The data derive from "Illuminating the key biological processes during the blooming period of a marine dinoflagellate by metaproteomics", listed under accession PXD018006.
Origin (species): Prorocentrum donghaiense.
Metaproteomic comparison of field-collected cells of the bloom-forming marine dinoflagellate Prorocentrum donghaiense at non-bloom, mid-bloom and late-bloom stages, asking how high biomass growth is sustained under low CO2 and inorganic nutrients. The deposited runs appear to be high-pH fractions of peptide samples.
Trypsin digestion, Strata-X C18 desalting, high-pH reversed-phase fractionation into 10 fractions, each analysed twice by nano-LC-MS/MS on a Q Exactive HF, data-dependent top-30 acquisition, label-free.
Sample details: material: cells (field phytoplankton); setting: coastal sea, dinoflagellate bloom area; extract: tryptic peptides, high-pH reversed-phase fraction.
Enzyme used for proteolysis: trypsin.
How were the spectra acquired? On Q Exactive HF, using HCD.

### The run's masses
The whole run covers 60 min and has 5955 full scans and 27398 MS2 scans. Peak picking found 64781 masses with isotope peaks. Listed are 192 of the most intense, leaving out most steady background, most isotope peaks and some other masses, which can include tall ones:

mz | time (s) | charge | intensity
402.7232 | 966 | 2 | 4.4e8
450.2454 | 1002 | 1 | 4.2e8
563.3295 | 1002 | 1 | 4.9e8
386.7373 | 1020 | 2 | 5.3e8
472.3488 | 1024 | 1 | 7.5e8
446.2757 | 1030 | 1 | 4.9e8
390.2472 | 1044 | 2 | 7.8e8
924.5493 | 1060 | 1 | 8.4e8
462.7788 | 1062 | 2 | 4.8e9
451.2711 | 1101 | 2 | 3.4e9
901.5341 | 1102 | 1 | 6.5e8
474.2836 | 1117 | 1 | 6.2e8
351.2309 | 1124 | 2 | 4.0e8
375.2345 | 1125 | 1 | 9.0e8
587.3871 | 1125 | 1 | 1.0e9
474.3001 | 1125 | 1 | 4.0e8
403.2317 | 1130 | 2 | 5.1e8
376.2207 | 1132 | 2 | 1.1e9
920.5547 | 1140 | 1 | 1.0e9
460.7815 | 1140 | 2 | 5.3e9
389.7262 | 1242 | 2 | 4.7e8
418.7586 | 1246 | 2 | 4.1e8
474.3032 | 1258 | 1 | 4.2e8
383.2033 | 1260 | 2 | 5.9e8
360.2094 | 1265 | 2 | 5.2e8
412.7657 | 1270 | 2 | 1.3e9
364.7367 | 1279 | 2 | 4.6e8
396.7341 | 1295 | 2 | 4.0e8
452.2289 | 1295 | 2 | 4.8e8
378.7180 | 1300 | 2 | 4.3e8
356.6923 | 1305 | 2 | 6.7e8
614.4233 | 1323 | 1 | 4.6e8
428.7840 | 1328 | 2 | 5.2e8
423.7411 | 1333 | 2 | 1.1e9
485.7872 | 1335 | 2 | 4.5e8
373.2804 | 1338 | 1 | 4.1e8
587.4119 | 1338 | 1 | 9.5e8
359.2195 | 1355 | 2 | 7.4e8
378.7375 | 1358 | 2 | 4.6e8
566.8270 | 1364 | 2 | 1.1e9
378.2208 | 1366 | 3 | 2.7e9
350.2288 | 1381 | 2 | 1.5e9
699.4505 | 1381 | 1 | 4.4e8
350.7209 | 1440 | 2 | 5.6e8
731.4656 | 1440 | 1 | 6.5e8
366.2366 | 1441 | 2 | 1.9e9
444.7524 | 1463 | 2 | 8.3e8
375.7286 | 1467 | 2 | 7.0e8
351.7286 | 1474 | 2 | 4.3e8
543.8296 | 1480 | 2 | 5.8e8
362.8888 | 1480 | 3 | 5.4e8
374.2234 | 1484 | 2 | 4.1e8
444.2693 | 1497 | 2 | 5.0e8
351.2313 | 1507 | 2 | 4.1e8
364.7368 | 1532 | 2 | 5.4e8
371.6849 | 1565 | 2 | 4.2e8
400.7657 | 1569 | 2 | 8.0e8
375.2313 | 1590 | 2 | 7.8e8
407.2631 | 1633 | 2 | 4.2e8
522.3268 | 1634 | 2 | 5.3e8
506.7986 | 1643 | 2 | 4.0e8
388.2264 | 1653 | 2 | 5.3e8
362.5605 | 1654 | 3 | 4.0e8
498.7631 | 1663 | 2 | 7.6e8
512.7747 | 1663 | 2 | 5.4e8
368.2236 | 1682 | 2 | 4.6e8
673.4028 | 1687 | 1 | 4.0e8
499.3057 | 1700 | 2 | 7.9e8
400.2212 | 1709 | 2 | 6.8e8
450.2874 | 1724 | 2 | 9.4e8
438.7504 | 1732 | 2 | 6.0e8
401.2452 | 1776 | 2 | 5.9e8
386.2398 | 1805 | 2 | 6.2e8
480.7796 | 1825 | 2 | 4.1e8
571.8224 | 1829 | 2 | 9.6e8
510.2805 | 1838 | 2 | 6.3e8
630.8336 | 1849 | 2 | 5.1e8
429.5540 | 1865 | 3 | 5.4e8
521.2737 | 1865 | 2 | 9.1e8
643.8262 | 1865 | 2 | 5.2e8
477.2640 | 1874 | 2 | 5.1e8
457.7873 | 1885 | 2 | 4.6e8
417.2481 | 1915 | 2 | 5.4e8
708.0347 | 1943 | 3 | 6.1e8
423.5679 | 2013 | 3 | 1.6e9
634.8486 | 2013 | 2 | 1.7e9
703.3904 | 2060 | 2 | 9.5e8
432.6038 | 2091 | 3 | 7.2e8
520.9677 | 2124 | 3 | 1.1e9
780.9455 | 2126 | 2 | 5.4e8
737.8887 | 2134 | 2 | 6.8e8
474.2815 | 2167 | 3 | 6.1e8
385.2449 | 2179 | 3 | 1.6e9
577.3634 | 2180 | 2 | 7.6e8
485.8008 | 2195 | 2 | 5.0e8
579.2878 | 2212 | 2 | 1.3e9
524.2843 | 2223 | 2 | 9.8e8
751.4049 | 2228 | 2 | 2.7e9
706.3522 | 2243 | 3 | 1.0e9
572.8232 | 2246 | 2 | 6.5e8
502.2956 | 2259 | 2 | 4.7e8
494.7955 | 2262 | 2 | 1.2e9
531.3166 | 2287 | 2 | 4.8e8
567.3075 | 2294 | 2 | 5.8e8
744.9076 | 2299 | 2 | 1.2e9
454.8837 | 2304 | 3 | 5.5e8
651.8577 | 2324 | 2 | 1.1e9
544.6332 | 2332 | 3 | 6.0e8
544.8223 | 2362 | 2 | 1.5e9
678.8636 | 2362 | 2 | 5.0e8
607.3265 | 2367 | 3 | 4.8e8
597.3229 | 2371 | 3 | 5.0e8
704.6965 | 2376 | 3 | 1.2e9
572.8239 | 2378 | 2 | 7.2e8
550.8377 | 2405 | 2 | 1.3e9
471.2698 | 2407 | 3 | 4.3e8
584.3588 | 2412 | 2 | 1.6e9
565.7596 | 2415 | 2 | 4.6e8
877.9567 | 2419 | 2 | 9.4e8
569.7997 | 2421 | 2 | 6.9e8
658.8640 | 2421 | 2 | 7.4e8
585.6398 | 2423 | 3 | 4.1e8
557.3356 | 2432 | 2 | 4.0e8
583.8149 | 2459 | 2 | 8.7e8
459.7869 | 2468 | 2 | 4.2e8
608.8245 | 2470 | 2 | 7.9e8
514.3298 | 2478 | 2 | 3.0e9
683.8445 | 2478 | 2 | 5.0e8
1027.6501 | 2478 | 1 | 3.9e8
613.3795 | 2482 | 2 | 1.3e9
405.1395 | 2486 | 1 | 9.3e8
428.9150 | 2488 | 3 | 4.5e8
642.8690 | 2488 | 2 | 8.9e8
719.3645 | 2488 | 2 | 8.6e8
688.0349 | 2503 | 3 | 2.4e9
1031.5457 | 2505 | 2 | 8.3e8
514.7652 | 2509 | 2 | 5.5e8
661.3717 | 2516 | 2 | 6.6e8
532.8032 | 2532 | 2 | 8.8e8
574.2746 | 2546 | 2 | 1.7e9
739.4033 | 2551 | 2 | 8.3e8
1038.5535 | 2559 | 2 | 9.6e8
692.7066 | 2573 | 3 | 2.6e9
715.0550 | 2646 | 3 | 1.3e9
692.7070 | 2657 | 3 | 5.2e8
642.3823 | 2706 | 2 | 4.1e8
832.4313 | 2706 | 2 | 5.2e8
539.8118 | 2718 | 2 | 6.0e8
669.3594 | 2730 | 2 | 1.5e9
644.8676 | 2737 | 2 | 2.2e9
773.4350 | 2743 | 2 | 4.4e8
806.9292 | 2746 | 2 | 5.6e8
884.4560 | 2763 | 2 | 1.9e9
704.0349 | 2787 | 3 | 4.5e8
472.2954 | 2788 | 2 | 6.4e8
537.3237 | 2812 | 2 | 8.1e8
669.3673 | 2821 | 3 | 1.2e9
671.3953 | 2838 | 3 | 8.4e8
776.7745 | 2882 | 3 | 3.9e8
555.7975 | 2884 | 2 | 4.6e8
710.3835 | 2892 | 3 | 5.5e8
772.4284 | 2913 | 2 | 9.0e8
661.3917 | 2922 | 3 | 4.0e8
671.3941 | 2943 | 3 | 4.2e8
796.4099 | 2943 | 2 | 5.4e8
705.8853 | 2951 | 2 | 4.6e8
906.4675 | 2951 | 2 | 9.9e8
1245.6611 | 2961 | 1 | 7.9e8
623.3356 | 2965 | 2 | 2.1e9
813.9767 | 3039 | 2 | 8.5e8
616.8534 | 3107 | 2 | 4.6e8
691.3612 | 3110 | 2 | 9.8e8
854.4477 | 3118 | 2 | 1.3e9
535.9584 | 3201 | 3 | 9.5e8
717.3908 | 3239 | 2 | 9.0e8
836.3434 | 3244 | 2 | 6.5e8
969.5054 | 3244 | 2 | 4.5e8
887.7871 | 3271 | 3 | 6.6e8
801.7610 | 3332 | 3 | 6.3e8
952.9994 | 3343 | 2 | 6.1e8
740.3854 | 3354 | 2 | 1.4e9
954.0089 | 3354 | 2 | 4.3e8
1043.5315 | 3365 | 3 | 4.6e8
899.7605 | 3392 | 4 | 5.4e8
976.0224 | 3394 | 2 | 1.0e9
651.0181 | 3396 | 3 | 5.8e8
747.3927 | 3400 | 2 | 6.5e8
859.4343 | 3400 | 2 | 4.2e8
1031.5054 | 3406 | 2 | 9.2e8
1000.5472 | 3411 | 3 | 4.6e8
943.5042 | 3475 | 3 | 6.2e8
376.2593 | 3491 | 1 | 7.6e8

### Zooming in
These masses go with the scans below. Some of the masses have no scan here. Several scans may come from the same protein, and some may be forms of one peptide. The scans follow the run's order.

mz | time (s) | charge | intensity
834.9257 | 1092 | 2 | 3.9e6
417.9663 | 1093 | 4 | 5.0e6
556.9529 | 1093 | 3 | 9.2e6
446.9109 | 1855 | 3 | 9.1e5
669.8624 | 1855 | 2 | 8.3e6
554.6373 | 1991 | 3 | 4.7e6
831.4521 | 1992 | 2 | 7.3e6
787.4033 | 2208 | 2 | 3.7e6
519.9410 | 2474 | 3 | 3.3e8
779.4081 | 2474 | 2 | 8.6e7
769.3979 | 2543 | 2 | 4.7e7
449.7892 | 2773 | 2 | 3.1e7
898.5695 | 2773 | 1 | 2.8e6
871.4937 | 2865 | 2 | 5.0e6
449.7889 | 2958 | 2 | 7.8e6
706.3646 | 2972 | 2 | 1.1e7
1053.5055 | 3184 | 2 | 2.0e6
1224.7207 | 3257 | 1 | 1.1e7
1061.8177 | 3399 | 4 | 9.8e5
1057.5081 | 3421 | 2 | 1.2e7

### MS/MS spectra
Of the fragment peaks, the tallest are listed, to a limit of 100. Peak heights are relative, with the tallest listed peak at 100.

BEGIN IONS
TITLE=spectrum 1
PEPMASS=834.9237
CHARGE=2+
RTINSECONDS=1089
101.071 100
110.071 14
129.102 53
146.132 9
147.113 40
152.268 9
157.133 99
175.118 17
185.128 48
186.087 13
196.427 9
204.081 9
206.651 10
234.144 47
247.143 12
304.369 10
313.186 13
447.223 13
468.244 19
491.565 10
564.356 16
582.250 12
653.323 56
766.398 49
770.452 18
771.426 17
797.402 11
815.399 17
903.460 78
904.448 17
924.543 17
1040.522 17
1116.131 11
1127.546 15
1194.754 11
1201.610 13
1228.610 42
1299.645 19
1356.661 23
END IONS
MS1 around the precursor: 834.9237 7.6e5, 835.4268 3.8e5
Fragment annotation: y1 +K = 147.113, y2 +S = 234.144, y4 +SF = 468.244, y6 +GQ = 653.323, y9 +HHL = 1040.522, y10 +S = 1127.546, y11 +T = 1228.610, y12 +A = 1299.645, y13 +G = 1356.661, b2 +AI = 185.128, b3 +Q = 313.186, b12 = 1201.610, y1-H2O = 129.102, a2 = 157.133, internal QG = 186.087, imm. Q = 101.071, imm. H = 110.071
Best match: AIQGATSHHLGQSFSK
Assignment confidence: 0.99
Protein: proline--tRNA ligase (PCOR1329_LOCUS45645, A0ABN9U7X3, Prorocentrum cordatum)

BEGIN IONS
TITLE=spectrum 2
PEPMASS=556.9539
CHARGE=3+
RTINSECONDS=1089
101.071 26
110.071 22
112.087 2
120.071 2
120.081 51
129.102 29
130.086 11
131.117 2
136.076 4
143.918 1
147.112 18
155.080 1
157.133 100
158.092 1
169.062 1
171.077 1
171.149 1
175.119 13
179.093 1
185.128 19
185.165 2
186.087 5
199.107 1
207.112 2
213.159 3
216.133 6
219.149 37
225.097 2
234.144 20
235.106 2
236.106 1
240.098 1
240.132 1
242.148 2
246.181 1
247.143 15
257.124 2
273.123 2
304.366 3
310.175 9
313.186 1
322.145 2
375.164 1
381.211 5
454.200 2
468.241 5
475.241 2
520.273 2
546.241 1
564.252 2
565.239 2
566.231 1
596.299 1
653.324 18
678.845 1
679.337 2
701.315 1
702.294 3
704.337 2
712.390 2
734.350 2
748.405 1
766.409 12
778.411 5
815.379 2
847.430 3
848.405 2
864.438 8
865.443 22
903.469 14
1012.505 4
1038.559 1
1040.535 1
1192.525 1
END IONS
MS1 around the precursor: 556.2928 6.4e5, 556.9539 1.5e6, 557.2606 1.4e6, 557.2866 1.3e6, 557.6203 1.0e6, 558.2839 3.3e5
The same neutral mass as scan 1, in a different charge state and at about the same time. Recurring here: that scan's b2, b3, y1, y2, y4, y6 and y9.
Fragment annotation: y1 +K = 147.112, y2 +S = 234.144, y3 +F = 381.211, y4 +S = 468.241, y5 +Q = 596.299, y6 +G = 653.324, y7 +L = 766.409, y8 +H = 903.469, y9 +H = 1040.535, b2 +AI = 185.128, b3 +Q = 313.186, y1-H2O = 129.102, y1-NH3 = 130.086, y2-H2O = 216.133, y7-H2O = 748.405, y14-NH3(2+) = 734.350, a2 = 157.133, internal QG-CO = 158.092, internal QG = 186.087, internal SF-CO = 207.112, internal SH = 225.097, internal SF = 235.106, internal IQ = 242.148, internal QGA = 257.124, internal SHHL = 475.241, imm. Q = 101.071, imm. H = 110.071, imm. F = 120.081
Best match: AIQGATSHHLGQSFSK
Assignment confidence: 0.99
Protein: proline--tRNA ligase (PCOR1329_LOCUS45645, A0ABN9U7X3, Prorocentrum cordatum)

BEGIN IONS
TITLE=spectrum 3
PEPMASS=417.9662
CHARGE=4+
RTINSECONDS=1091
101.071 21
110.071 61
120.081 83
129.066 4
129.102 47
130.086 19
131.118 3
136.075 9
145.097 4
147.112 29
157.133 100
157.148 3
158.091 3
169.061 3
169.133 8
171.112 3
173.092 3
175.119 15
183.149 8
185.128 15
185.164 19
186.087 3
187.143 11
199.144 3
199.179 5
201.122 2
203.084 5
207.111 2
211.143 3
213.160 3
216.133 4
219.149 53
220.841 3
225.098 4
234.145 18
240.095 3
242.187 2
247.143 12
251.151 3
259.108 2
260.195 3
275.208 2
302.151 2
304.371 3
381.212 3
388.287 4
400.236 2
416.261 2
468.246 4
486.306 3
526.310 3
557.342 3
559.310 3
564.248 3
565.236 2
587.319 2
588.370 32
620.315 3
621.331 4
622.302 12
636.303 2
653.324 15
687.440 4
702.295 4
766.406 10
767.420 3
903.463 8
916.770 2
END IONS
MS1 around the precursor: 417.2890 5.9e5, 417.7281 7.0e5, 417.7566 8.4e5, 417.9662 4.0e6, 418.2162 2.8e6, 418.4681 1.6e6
Same neutral mass as scan 1, at another charge and at about the same time. The peaks in common include that scan's b2, y1, y2, y4 and y6.
Fragment annotation: y1 +K = 147.112, y2 +S = 234.145, y3 +F = 381.212, y4 +S = 468.246, y6 +GQ = 653.324, y7 +L = 766.406, y8 +H = 903.463, b2 +AI = 185.128, y1-H2O = 129.102, y1-NH3 = 130.086, y2-H2O = 216.133, y6-NH3 = 636.303, a2 = 157.133, internal GA = 129.066, internal AT-CO = 145.097, internal QG-CO = 158.091, internal LG = 171.112, internal AT = 173.092, internal QG = 186.087, internal SH = 225.098, internal HL = 251.151, imm. Q = 101.071, imm. H = 110.071, imm. F = 120.081
Best match: AIQGATSHHLGQSFSK
Assignment confidence: 0.99
Protein: proline--tRNA ligase (PCOR1329_LOCUS45645, A0ABN9U7X3, Prorocentrum cordatum)

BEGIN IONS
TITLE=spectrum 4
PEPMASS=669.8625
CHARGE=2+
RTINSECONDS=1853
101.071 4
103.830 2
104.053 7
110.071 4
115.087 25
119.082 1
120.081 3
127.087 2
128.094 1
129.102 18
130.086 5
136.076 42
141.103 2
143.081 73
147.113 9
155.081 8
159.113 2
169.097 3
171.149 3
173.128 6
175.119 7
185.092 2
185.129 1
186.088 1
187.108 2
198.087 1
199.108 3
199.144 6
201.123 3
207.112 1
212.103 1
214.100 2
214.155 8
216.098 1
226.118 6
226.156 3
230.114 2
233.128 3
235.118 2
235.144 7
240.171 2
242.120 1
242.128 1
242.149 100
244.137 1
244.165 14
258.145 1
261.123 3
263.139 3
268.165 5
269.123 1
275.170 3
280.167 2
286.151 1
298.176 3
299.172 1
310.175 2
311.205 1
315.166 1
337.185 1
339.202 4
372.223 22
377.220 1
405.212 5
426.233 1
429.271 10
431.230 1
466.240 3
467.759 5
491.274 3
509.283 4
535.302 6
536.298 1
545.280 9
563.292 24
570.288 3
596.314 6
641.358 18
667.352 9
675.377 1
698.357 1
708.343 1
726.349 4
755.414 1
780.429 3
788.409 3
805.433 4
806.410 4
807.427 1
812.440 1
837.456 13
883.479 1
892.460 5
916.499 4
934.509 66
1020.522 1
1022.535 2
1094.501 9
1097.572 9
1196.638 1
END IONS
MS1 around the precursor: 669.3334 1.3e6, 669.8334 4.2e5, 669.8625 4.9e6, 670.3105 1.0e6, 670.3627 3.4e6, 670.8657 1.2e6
Fragment annotation: y1 +K = 147.113, y2 +Q = 275.170, y3 +P = 372.223, y4 +H = 509.283, y5 +S = 596.314, y6 +A = 667.352, y7 +L = 780.429, y8 +G = 837.456, y9 +P = 934.509, y9(2+) = 467.759, y10 +Y = 1097.572, y11 +V = 1196.638, b1 +(+43.01)-V = 143.081, b2 +V = 242.149, b3 +Y = 405.212, y1-H2O = 129.102, y1-NH3 = 130.086, y2-NH3 = 258.145, y4-H2O = 491.274, y9-H2O = 916.499, a1 = 115.087, a2 = 214.155, a3 = 377.220, internal PG-CO = 127.087, internal PG = 155.081, internal LA = 185.129, internal PQ = 226.118, internal YP-CO = 233.128, internal HP = 235.118, internal VY-CO = 235.144, internal YP = 261.123, internal VY = 263.139, internal PGL = 268.165, internal PGLA = 339.202, internal PGLAS = 426.233, internal YPGL = 431.230, internal PGLASH = 563.292, imm. Q = 101.071, imm. H = 110.071, imm. Y = 136.076
Best match: (+43.01)-VVYPGLASHPQK
Assignment confidence: 0.85
Protein: Cystathionine gamma-lyase (PCOR1329_LOCUS82712, A0ABN9YAU9, Prorocentrum cordatum)

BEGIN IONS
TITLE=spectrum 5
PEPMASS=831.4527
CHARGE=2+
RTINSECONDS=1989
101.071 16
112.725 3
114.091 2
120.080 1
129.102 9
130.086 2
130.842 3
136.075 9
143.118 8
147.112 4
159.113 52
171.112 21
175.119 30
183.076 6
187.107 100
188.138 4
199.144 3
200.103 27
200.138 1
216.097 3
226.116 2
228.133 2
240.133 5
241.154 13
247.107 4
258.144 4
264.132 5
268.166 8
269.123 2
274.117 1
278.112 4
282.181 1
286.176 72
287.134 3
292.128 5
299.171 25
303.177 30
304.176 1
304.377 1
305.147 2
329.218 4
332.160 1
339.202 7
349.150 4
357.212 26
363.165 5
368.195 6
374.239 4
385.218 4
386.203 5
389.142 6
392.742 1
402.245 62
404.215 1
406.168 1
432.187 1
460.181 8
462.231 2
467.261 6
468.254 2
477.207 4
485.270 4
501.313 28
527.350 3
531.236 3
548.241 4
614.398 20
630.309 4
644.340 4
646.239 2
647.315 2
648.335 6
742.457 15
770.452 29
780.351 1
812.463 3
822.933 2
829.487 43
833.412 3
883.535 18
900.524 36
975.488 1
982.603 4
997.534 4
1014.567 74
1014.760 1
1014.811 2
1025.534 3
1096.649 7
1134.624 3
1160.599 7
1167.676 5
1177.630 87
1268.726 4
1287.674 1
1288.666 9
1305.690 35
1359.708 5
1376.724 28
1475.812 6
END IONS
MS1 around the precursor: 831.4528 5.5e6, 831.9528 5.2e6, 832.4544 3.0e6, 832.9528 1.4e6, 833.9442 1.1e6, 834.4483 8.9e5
Fragment annotation: y1 +R = 175.119, y2 +Q = 303.177, y3 +V = 402.245, y4 +V = 501.313, y5 +L = 614.398, y6 +Q = 742.457, y7 +S = 829.487, y8 +A = 900.524, y9 +N = 1014.567, y10 +Y = 1177.630, y11 +Q = 1305.690, y12 +A = 1376.724, b2 +SV = 187.107, b3 +V = 286.176, b4 +A = 357.212, b5 +Q = 485.270, b6 +Y = 648.335, b8 +NA = 833.412, y3-NH3 = 385.218, y7-NH3 = 812.463, y9-NH3 = 997.534, y10-NH3 = 1160.599, y11-H2O = 1287.674, y11-NH3 = 1288.666, y11-H2O(2+) = 644.340, b3-H2O = 268.166, b4-H2O = 339.202, b5-H2O = 467.261, a2 = 159.113, a4 = 329.218, prec-NH3(2+) = 822.933, internal VA-CO = 143.118, internal VA = 171.112, internal VV = 199.144, internal AQ = 200.103, internal VQ-CO = 200.138, internal SQ = 216.097, internal VQ = 228.133, internal QY-CO = 264.132, internal ASQ-H2O = 269.123, internal YN = 278.112, internal ASQ = 287.134, internal QY = 292.128, internal VAQ = 299.171, internal YNA = 349.150, internal AQY = 363.165, internal QYN = 406.168, internal VAQY = 462.231, internal AQYN = 477.207, imm. Q = 101.071, imm. Y = 136.075
Best match: SVVAQYNASQLVVQR
Assignment confidence: 0.99
Protein: Prohibitin (PCOR1329_LOCUS77453, A0ABN9XNS0, Prorocentrum cordatum)

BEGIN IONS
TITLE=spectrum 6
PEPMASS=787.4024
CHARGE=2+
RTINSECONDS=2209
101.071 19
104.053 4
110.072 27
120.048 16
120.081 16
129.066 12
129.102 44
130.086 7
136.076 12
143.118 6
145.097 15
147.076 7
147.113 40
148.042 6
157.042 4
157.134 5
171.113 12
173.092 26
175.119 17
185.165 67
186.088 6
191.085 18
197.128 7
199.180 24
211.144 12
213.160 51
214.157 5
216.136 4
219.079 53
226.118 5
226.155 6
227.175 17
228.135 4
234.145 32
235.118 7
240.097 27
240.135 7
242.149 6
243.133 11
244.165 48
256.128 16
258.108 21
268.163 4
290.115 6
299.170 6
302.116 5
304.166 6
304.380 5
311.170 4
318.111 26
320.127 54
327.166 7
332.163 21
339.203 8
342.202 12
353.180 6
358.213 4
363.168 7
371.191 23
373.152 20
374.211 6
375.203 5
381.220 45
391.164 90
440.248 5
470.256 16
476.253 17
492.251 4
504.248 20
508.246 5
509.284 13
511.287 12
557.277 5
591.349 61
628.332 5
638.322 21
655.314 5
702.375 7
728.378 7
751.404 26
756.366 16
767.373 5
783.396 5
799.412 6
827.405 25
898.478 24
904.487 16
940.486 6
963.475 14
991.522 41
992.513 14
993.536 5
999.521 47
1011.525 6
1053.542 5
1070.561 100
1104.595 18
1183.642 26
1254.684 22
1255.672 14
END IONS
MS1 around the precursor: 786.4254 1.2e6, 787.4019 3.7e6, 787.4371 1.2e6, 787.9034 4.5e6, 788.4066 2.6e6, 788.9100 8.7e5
Fragment annotation: y1 +K = 147.113, y2 +P = 244.165, y3 +H = 381.220, y4 +Q = 509.284, y5 +E = 638.322, y6 +L = 751.404, y7 +F = 898.478, y8 +T = 999.521, y9 +A = 1070.561, y10 +I = 1183.642, y11 +A = 1254.684, b2 +TA = 173.092, b3 +M(+15.99) = 320.127, b4 +A = 391.164, b5 +I = 504.248, y1-H2O = 129.102, y1-NH3 = 130.086, y2-H2O = 226.155, y4-NH3 = 492.251, y9-NH3 = 1053.542, b3-CH4SO = 256.128, b3-H2O = 302.116, b4-CH4SO = 327.166, b4-H2O = 373.152, b5-CH4SO = 440.248, b6-CH4SO = 511.287, b6-H2O = 557.277, a2 = 145.097, a4 = 363.168, a5 = 476.253, internal AM(+15.99)-CO = 191.085, internal AM(+15.99) = 219.079, internal HP = 235.118, internal EQ-H2O = 240.097, internal LE = 243.133, internal EQ = 258.108, internal AM(+15.99)A = 290.115, internal M(+15.99)AI = 332.163, internal LEQ-H2O = 353.180, internal LEQ = 371.191, imm. Q = 101.071, imm. M = 104.053, imm. H = 110.072, imm. F = 120.081
Best match: TAM(+15.99)AIATFLEQHPK
Assignment confidence: 0.99
Protein: Cystathionine gamma-lyase (PCOR1329_LOCUS82712, A0ABN9YAU9, Prorocentrum cordatum)

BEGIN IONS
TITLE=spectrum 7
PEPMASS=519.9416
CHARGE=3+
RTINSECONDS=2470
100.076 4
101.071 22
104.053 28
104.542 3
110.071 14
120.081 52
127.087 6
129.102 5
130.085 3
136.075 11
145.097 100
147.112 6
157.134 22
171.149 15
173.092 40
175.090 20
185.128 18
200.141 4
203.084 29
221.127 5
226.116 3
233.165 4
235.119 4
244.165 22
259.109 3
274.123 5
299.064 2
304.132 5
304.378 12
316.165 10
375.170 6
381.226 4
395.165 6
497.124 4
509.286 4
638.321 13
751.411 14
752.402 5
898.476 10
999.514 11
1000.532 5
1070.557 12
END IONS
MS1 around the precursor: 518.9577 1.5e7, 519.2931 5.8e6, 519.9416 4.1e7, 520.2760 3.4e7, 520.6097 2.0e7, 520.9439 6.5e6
Against scan 6, this peptide measures about 15.99 Da lighter. The peaks in common include that scan's y2, y3, y4, y5, y6, y7, y8 and y9. Moved by the same mass: that scan's b3 to 304.132, b4 to 375.170.
Fragment annotation: y1 +K = 147.112, y2 +P = 244.165, y3 +H = 381.226, y4 +Q = 509.286, y5 +E = 638.321, y6 +L = 751.411, y7 +F = 898.476, y8 +T = 999.514, y9 +A = 1070.557, b2 +TA = 173.092, b3 +M = 304.132, b4 +A = 375.170, y1-H2O = 129.102, y1-NH3 = 130.085, a2 = 145.097, internal AI-CO = 157.134, internal AM-CO = 175.090, internal AI = 185.128, internal AM = 203.084, internal HP = 235.119, internal AMA = 274.123, internal EQH = 395.165, imm. Q = 101.071, imm. M = 104.053, imm. H = 110.071, imm. F = 120.081
Best match: TAMAIATFLEQHPK
Assignment confidence: 0.99
Protein: Cystathionine gamma-lyase (PCOR1329_LOCUS82712, A0ABN9YAU9, Prorocentrum cordatum)

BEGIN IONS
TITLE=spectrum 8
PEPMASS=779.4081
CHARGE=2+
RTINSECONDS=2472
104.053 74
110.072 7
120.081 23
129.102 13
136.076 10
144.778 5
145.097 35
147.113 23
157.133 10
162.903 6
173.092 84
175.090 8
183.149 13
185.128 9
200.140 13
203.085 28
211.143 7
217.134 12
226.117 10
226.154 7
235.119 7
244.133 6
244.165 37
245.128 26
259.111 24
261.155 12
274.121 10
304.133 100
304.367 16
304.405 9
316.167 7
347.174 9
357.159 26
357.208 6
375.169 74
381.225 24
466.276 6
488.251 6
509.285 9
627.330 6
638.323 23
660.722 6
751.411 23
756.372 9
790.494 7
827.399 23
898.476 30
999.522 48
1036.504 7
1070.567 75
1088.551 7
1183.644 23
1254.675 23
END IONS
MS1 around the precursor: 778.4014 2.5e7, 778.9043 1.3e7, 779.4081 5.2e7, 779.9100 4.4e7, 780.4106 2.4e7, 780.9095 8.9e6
The same neutral mass as scan 7, at another charge and at about the same time. Recurring here: that scan's y2, y3, y4, y5, y6, y7, y8 and y9.
Fragment annotation: y1 +K = 147.113, y2 +P = 244.165, y3 +H = 381.225, y4 +Q = 509.285, y5 +E = 638.323, y6 +L = 751.411, y7 +F = 898.476, y8 +T = 999.522, y9 +A = 1070.567, y10 +I = 1183.644, y11 +A = 1254.675, b2 +TA = 173.092, b3 +M = 304.133, b4 +A = 375.169, b5 +I = 488.251, y1-H2O = 129.102, y2-H2O = 226.154, b4-H2O = 357.159, a2 = 145.097, a4 = 347.174, internal AI-CO = 157.133, internal AM-CO = 175.090, internal AI = 185.128, internal AM = 203.085, internal HP = 235.119, internal AMA = 274.121, internal MAI = 316.167, imm. M = 104.053, imm. H = 110.072, imm. F = 120.081
Best match: TAMAIATFLEQHPK
Assignment confidence: 0.99
Protein: Cystathionine gamma-lyase (PCOR1329_LOCUS82712, A0ABN9YAU9, Prorocentrum cordatum)

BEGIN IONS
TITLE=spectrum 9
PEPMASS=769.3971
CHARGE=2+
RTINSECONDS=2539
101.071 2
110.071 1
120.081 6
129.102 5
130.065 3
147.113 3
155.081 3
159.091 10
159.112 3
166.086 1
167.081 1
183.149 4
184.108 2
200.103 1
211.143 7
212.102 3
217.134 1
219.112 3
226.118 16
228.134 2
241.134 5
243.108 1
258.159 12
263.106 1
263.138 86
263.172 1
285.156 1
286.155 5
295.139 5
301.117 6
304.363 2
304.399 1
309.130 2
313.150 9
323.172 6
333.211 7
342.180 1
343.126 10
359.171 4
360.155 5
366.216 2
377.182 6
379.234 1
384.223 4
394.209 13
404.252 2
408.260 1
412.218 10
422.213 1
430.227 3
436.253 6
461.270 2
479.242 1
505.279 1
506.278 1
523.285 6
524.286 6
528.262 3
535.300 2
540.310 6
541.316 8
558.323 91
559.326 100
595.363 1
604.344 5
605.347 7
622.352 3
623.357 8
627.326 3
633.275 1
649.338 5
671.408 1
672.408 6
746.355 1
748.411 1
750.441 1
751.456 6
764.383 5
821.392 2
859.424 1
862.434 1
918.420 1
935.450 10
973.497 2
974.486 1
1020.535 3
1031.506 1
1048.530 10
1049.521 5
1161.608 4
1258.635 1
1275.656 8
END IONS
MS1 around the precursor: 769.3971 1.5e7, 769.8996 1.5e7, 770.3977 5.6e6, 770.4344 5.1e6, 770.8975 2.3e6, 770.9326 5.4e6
Fragment annotation: y1 +F = 166.086, y2 +P = 263.138, y3 +N = 377.182, b2 +WV = 286.155, b4 +QN = 528.262, b5 +V = 627.326, b6 +H = 764.383, b7 +G = 821.392, b8 +N = 935.450, b9 +I = 1048.530, b10 +I = 1161.608, b11 +N = 1275.656, y3-H2O = 359.171, y3-NH3 = 360.155, b8-NH3 = 918.420, b9-NH3 = 1031.506, b11-NH3 = 1258.635, a2 = 258.159, a9 = 1020.535, internal GNI = 285.156, internal HGN = 309.130, internal HGNI = 422.213, imm. Q = 101.071, imm. H = 110.071, imm. F = 120.081, imm. W = 159.091
Best match: WVQNVHGNIINPF
Assignment confidence: 0.99
Protein: Cystathionine gamma-lyase (PCOR1329_LOCUS82712, A0ABN9YAU9, Prorocentrum cordatum)

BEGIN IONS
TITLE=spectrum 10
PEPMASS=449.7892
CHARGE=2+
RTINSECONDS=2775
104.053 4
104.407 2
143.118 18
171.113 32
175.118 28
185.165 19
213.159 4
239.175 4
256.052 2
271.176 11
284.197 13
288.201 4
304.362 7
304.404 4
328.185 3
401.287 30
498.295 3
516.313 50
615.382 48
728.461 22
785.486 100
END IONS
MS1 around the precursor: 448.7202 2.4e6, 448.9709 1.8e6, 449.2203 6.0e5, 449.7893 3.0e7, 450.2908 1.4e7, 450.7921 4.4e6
Fragment annotation: y1 +R = 175.118, y2 +L = 288.201, y3 +L = 401.287, y4 +D = 516.313, y5 +V = 615.382, y6 +L = 728.461, y7 +G = 785.486, b2 +IG = 171.113, b3 +L = 284.197, b5 +VD = 498.295, y2-NH3 = 271.176, a2 = 143.118, internal LV-CO = 185.165, internal LV = 213.159, internal LVD = 328.185
Best match: IGLVDLLR
Assignment confidence: 0.99
Protein: peptide-methionine (S)-S-oxide reductase (PCOR1329_LOCUS82265, A0ABN9Y919, Prorocentrum cordatum)

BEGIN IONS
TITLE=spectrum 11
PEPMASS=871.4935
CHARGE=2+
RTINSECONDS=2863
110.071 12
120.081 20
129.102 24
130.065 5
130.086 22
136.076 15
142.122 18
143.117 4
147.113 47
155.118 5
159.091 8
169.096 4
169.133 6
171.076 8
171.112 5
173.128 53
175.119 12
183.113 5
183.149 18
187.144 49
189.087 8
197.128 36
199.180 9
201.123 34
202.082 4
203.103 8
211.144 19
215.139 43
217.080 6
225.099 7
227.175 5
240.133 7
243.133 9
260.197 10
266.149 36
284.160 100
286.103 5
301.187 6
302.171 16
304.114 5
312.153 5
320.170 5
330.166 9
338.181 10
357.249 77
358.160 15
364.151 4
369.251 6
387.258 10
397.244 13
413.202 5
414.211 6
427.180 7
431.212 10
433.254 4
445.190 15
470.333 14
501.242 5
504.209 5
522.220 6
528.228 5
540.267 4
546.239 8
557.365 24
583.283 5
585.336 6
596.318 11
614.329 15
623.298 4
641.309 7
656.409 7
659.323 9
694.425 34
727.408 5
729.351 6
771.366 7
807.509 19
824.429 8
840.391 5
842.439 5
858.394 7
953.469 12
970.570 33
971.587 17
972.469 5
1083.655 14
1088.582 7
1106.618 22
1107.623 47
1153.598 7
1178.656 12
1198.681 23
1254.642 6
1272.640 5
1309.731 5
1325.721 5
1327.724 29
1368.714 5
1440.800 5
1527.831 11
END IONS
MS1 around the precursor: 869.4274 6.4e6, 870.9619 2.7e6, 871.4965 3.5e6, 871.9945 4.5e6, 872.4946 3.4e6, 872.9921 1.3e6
Fragment annotation: y1 +K = 147.113, y2 +I = 260.197, y3 +P = 357.249, y4 +L = 470.333, y5 +S = 557.365, y6 +H = 694.425, y7 +L = 807.509, y8 +Y = 970.570, y9 +I = 1083.655, y10 +D = 1198.681, y11 +E = 1327.724, y12 +I = 1440.800, y13 +S = 1527.831, b2 +IT = 215.139, b3 +S = 302.171, b6 +IED = 659.323, b11 = 1272.640, y1-H2O = 129.102, y1-NH3 = 130.086, b2-H2O = 197.128, b3-H2O = 284.160, b4-H2O = 397.244, b6-H2O = 641.309, b11-H2O = 1254.642, a2 = 187.144, internal TS-H2O = 171.076, internal SI-CO = 173.128, internal SI-H2O = 183.113, internal LP-CO = 183.149, internal TS = 189.087, internal SI = 201.123, internal LP = 211.144, internal HS = 225.099, internal IE = 243.133, internal SIE-H2O = 312.153, internal LHS-H2O = 320.170, internal SIE = 330.166, internal LHS = 338.181, internal IED = 358.160, internal YLH = 414.211, internal TSIE = 431.212, internal SIED = 445.190, internal YLHS = 501.242, imm. H = 110.071, imm. Y = 136.076
Best match: ITSIEDIYLHSLPIK
Assignment confidence: 0.99
Protein: Small ribosomal subunit protein uS5 (PCOR1329_LOCUS64362, A0ABN9W5Z7, Prorocentrum cordatum)

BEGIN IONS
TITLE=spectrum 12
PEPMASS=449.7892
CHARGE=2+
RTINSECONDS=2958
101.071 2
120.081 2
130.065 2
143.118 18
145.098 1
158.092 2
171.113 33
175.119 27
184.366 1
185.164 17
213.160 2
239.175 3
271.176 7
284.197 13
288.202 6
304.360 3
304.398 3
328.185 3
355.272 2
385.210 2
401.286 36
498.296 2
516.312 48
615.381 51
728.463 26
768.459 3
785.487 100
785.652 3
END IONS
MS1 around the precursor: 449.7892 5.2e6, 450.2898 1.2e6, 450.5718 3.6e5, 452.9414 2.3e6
The same precursor as scan 10, but 3 min later. The peaks in common include that scan's b5, y1, y2, y3, y4, y5, y6 and y7.
Fragment annotation: y1 +R = 175.119, y2 +L = 288.202, y3 +L = 401.286, y4 +D = 516.312, y5 +V = 615.381, y6 +L = 728.463, y7 +G = 785.487, b2 +IG = 171.113, b3 +L = 284.197, b5 +VD = 498.296, y1-NH3 = 158.092, y2-NH3 = 271.176, y7-NH3 = 768.459, a2 = 143.118, internal LV-CO = 185.164, internal LV = 213.160, internal LVD = 328.185, internal GLVD = 385.210
Best match: IGLVDLLR
Assignment confidence: 0.99
Protein: peptide-methionine (S)-S-oxide reductase (PCOR1329_LOCUS82265, A0ABN9Y919, Prorocentrum cordatum)

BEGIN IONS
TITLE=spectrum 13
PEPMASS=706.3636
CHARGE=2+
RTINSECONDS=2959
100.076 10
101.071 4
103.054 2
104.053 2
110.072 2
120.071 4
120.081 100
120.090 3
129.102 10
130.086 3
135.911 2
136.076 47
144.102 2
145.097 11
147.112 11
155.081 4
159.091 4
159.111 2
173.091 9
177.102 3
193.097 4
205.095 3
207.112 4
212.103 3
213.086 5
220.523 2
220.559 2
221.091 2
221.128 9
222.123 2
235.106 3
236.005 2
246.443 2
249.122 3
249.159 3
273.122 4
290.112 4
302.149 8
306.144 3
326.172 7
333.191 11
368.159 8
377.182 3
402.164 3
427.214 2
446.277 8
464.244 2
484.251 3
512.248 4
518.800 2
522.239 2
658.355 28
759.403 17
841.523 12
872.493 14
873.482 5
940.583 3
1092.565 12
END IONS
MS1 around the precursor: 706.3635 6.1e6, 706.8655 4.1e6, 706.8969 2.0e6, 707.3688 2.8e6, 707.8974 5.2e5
Fragment annotation: y1 +K = 147.112, y2 +W = 333.191, y3 +L = 446.277, y5 +PD = 658.355, y6 +T = 759.403, y7 +L = 872.493, y9 +GY = 1092.565, b2 +AT = 173.091, b4 +FG = 377.182, y1-H2O = 129.102, y1-NH3 = 130.086, b2-H2O = 155.081, b3-H2O = 302.149, b5-H2O = 522.239, a2 = 145.097, internal FG-CO = 177.102, internal GY-CO = 193.097, internal FG = 205.095, internal PD = 213.086, internal GY = 221.091, internal TF-CO = 221.128, internal TF = 249.122, internal TFG = 306.144, internal PDL = 326.172, internal FGY = 368.159, internal PDLW = 512.248, imm. F = 120.081, imm. Y = 136.076, imm. W = 159.091
Best match: ATFGYLTPDLWK
Assignment confidence: 0.99
Protein: Small ribosomal subunit protein uS5 (PCOR1329_LOCUS64362, A0ABN9W5Z7, Prorocentrum cordatum)

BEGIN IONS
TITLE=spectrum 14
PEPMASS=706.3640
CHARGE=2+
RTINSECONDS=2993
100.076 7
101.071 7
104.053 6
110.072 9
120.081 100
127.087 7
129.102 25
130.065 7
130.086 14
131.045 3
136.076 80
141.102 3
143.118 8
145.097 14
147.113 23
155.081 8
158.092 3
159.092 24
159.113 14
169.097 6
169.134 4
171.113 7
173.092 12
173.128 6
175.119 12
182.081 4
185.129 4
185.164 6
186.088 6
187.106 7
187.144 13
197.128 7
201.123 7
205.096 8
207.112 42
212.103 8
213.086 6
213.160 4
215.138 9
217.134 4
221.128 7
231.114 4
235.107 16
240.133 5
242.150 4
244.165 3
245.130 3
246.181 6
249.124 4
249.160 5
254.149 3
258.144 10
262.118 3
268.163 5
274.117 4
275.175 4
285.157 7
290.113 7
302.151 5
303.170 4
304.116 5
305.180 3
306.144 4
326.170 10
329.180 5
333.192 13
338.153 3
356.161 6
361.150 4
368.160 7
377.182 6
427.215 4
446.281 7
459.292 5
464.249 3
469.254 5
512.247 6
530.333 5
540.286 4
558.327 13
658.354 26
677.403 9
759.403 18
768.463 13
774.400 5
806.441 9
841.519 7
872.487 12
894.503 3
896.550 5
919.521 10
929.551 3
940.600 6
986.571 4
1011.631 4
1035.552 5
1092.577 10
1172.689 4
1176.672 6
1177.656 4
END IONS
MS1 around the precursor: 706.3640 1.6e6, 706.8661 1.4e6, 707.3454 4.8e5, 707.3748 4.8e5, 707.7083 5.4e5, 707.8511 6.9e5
The same precursor as scan 13. Shared peaks include scan 13's b4, y1, y2, y3, y5, y6, y7 and y9.
Fragment annotation: y1 +K = 147.113, y2 +W = 333.192, y3 +L = 446.281, y5 +PD = 658.354, y6 +T = 759.403, y7 +L = 872.487, y8 +Y = 1035.552, y9 +G = 1092.577, b2 +AT = 173.092, b4 +FG = 377.182, y1-H2O = 129.102, y1-NH3 = 130.086, b2-H2O = 155.081, b3-H2O = 302.151, a2 = 145.097, internal LT-CO = 187.144, internal LT-H2O = 197.128, internal FG = 205.096, internal PD = 213.086, internal LT = 215.138, internal TF-CO = 221.128, internal TF-H2O = 231.114, internal TF = 249.124, internal TFG = 306.144, internal PDL = 326.170, internal FGY = 368.160, internal LTPD = 427.215, internal PDLW = 512.247, imm. F = 120.081, imm. Y = 136.076, imm. W = 159.092
Best match: ATFGYLTPDLWK
Assignment confidence: 0.99
Protein: Small ribosomal subunit protein uS5 (PCOR1329_LOCUS64362, A0ABN9W5Z7, Prorocentrum cordatum)

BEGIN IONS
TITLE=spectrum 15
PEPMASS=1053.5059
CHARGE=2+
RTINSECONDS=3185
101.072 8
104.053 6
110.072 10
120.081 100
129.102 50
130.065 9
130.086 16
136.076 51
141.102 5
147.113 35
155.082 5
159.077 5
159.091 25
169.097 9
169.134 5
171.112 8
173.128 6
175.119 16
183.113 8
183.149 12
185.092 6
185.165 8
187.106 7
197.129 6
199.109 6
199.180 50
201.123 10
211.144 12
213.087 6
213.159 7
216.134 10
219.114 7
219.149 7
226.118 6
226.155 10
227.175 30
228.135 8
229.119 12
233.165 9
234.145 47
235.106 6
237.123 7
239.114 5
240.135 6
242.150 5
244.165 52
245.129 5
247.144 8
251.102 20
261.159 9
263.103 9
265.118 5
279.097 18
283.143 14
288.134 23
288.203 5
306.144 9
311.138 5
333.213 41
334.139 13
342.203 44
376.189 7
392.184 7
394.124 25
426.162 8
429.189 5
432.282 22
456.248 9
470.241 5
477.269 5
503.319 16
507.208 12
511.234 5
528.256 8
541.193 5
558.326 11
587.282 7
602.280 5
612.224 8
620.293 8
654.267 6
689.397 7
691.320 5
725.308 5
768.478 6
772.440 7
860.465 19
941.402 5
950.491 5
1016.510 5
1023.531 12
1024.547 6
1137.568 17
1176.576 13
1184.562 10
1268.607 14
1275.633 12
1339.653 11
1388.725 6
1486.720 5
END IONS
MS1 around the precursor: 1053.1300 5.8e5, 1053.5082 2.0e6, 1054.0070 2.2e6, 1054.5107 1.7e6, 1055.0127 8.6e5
Fragment annotation: y1 +K = 147.113, y2 +S = 234.145, y3 +V = 333.213, y4 +V = 432.282, y5 +A = 503.319, y6 +W = 689.397, y8 +GN = 860.465, y9 +Y = 1023.531, y10 +N = 1137.568, y11 +M = 1268.607, y12 +A = 1339.653, y13 +F = 1486.720, b2 +LL = 227.175, b3 +D = 342.203, b5 +YD = 620.293, y1-H2O = 129.102, y1-NH3 = 130.086, y2-H2O = 216.134, b5-H2O = 602.280, a2 = 199.180, internal VS-H2O = 169.097, internal AV = 171.112, internal VS = 187.106, internal LD-CO = 201.123, internal FA = 219.114, internal LD = 229.119, internal DF-CO = 235.106, internal DY-CO = 251.102, internal DF = 263.103, internal DY = 279.097, internal DFA = 334.139, internal LDY = 392.184, internal DYD = 394.124, internal GNWA = 429.189, internal LDYD = 507.208, internal DYDF = 541.193, imm. M = 104.053, imm. F = 120.081, imm. Y = 136.076, imm. W = 159.091
Best match: LLDYDFAMNYGNWAVVSK
Assignment confidence: 0.99
Protein: Photolyase/cryptochrome alpha/beta domain-containing protein (PCOR1329_LOCUS38207, A0ABN9TE34, Prorocentrum cordatum)

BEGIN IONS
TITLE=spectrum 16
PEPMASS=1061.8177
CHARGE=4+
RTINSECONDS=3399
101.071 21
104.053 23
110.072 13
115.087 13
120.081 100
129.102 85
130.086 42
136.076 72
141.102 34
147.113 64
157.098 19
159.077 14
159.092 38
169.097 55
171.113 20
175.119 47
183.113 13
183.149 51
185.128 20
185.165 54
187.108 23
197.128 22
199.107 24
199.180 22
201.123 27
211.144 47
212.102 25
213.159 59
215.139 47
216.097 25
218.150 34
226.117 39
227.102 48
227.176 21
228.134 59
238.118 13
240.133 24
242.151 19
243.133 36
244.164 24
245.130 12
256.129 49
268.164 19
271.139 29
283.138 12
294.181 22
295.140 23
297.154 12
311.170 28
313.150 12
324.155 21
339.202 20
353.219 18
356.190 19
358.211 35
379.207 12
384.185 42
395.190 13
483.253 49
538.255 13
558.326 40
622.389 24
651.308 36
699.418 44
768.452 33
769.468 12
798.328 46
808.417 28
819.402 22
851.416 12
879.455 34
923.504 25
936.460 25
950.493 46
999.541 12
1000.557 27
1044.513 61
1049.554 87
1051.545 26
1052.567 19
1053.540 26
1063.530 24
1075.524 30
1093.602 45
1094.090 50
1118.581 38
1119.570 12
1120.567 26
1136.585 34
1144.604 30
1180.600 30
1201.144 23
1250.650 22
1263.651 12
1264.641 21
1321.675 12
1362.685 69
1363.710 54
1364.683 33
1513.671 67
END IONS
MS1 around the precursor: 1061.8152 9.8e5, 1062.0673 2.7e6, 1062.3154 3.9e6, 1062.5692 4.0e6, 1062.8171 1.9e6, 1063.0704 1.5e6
Fragment annotation: y1 +K = 147.113, y2 +A = 218.150, y5 +KYL = 622.389, y8 +SVD = 923.504, y9 +E = 1052.567, y10 +Q = 1180.600, y19(2+) = 1093.602, b2 +LE = 243.133, b7 = 808.417, b8 +A = 879.455, b9 +A = 950.493, b10 +V = 1049.554, b11 +S = 1136.585, b13 +PE = 1362.685, y1-H2O = 129.102, y1-NH3 = 130.086, y2-NH3 = 201.123, b11-H2O = 1118.581, a2 = 215.139, internal ASG = 216.097, internal GAV = 228.134, internal PAS-H2O = 238.118, internal AAV = 242.151, internal PAS = 256.129, internal PASG = 313.150, internal PEP = 324.155, internal PLF = 358.211, internal VHAA = 379.207, internal PASGA = 384.185, internal PEPA = 395.190, internal PASGAV = 483.253, internal PLFLS = 558.326, imm. Q = 101.071, imm. H = 110.072, imm. F = 120.081, imm. Y = 136.076
Best match: LETDLVHAAVSPEPASGAVLTPLFLSTTFVQESVDKYLAK
Assignment confidence: 0.90
Protein: Cystathionine gamma-lyase (PCOR1329_LOCUS82712, A0ABN9YAU9, Prorocentrum cordatum)

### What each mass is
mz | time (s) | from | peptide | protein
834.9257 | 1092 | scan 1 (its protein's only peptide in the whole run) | AIQGATSHHLGQSFSK | proline--tRNA ligase (A0ABN9U7X3) (rests on one peptide)
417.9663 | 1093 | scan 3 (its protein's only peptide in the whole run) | AIQGATSHHLGQSFSK | proline--tRNA ligase (A0ABN9U7X3) (rests on one peptide)
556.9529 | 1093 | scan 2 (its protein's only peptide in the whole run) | AIQGATSHHLGQSFSK | proline--tRNA ligase (A0ABN9U7X3) (rests on one peptide)
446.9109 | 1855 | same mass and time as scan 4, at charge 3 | (+43.01)-VVYPGLASHPQK | Cystathionine gamma-lyase (A0ABN9YAU9)
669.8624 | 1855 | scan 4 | (+43.01)-VVYPGLASHPQK | Cystathionine gamma-lyase (A0ABN9YAU9)
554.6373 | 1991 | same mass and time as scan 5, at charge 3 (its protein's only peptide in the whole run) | SVVAQYNASQLVVQR | Prohibitin (A0ABN9XNS0) (rests on one peptide)
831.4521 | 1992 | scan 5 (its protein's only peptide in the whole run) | SVVAQYNASQLVVQR | Prohibitin (A0ABN9XNS0) (rests on one peptide)
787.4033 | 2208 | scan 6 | TAM(+15.99)AIATFLEQHPK | Cystathionine gamma-lyase (A0ABN9YAU9)
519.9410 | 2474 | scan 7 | TAMAIATFLEQHPK | Cystathionine gamma-lyase (A0ABN9YAU9)
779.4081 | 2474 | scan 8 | TAMAIATFLEQHPK | Cystathionine gamma-lyase (A0ABN9YAU9)
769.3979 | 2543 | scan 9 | WVQNVHGNIINPF | Cystathionine gamma-lyase (A0ABN9YAU9)
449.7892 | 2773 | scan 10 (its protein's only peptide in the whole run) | IGLVDLLR | peptide-methionine (S)-S-oxide reductase (A0ABN9Y919) (rests on one peptide)
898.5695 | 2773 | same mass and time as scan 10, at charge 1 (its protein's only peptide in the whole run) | IGLVDLLR | peptide-methionine (S)-S-oxide reductase (A0ABN9Y919) (rests on one peptide)
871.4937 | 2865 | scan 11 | ITSIEDIYLHSLPIK | Small ribosomal subunit protein uS5 (A0ABN9W5Z7)
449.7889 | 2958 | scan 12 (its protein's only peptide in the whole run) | IGLVDLLR | peptide-methionine (S)-S-oxide reductase (A0ABN9Y919) (rests on one peptide)
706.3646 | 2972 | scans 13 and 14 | ATFGYLTPDLWK | Small ribosomal subunit protein uS5 (A0ABN9W5Z7)
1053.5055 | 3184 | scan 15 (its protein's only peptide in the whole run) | LLDYDFAMNYGNWAVVSK | Photolyase/cryptochrome alpha/beta domain-containing protein (A0ABN9TE34) (rests on one peptide)
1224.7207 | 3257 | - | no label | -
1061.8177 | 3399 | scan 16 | LETDLVHAAVSPEPASGAVLTPLFLSTTFVQESVDKYLAK | Cystathionine gamma-lyase (A0ABN9YAU9)
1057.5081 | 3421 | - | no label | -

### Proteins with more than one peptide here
- Scans 4, 6, 7, 8, 9 and 16: 4 peptides of Cystathionine gamma-lyase (PCOR1329_LOCUS82712, A0ABN9YAU9, Prorocentrum cordatum). These scans cover residues 40-79, 261-273, 295-308 and 312-323 of its 423 residues.
- Scans 11, 13 and 14: 2 peptides of Small ribosomal subunit protein uS5 (PCOR1329_LOCUS64362, A0ABN9W5Z7, Prorocentrum cordatum). These scans cover residues 751-765 and 923-934 of its 958 residues.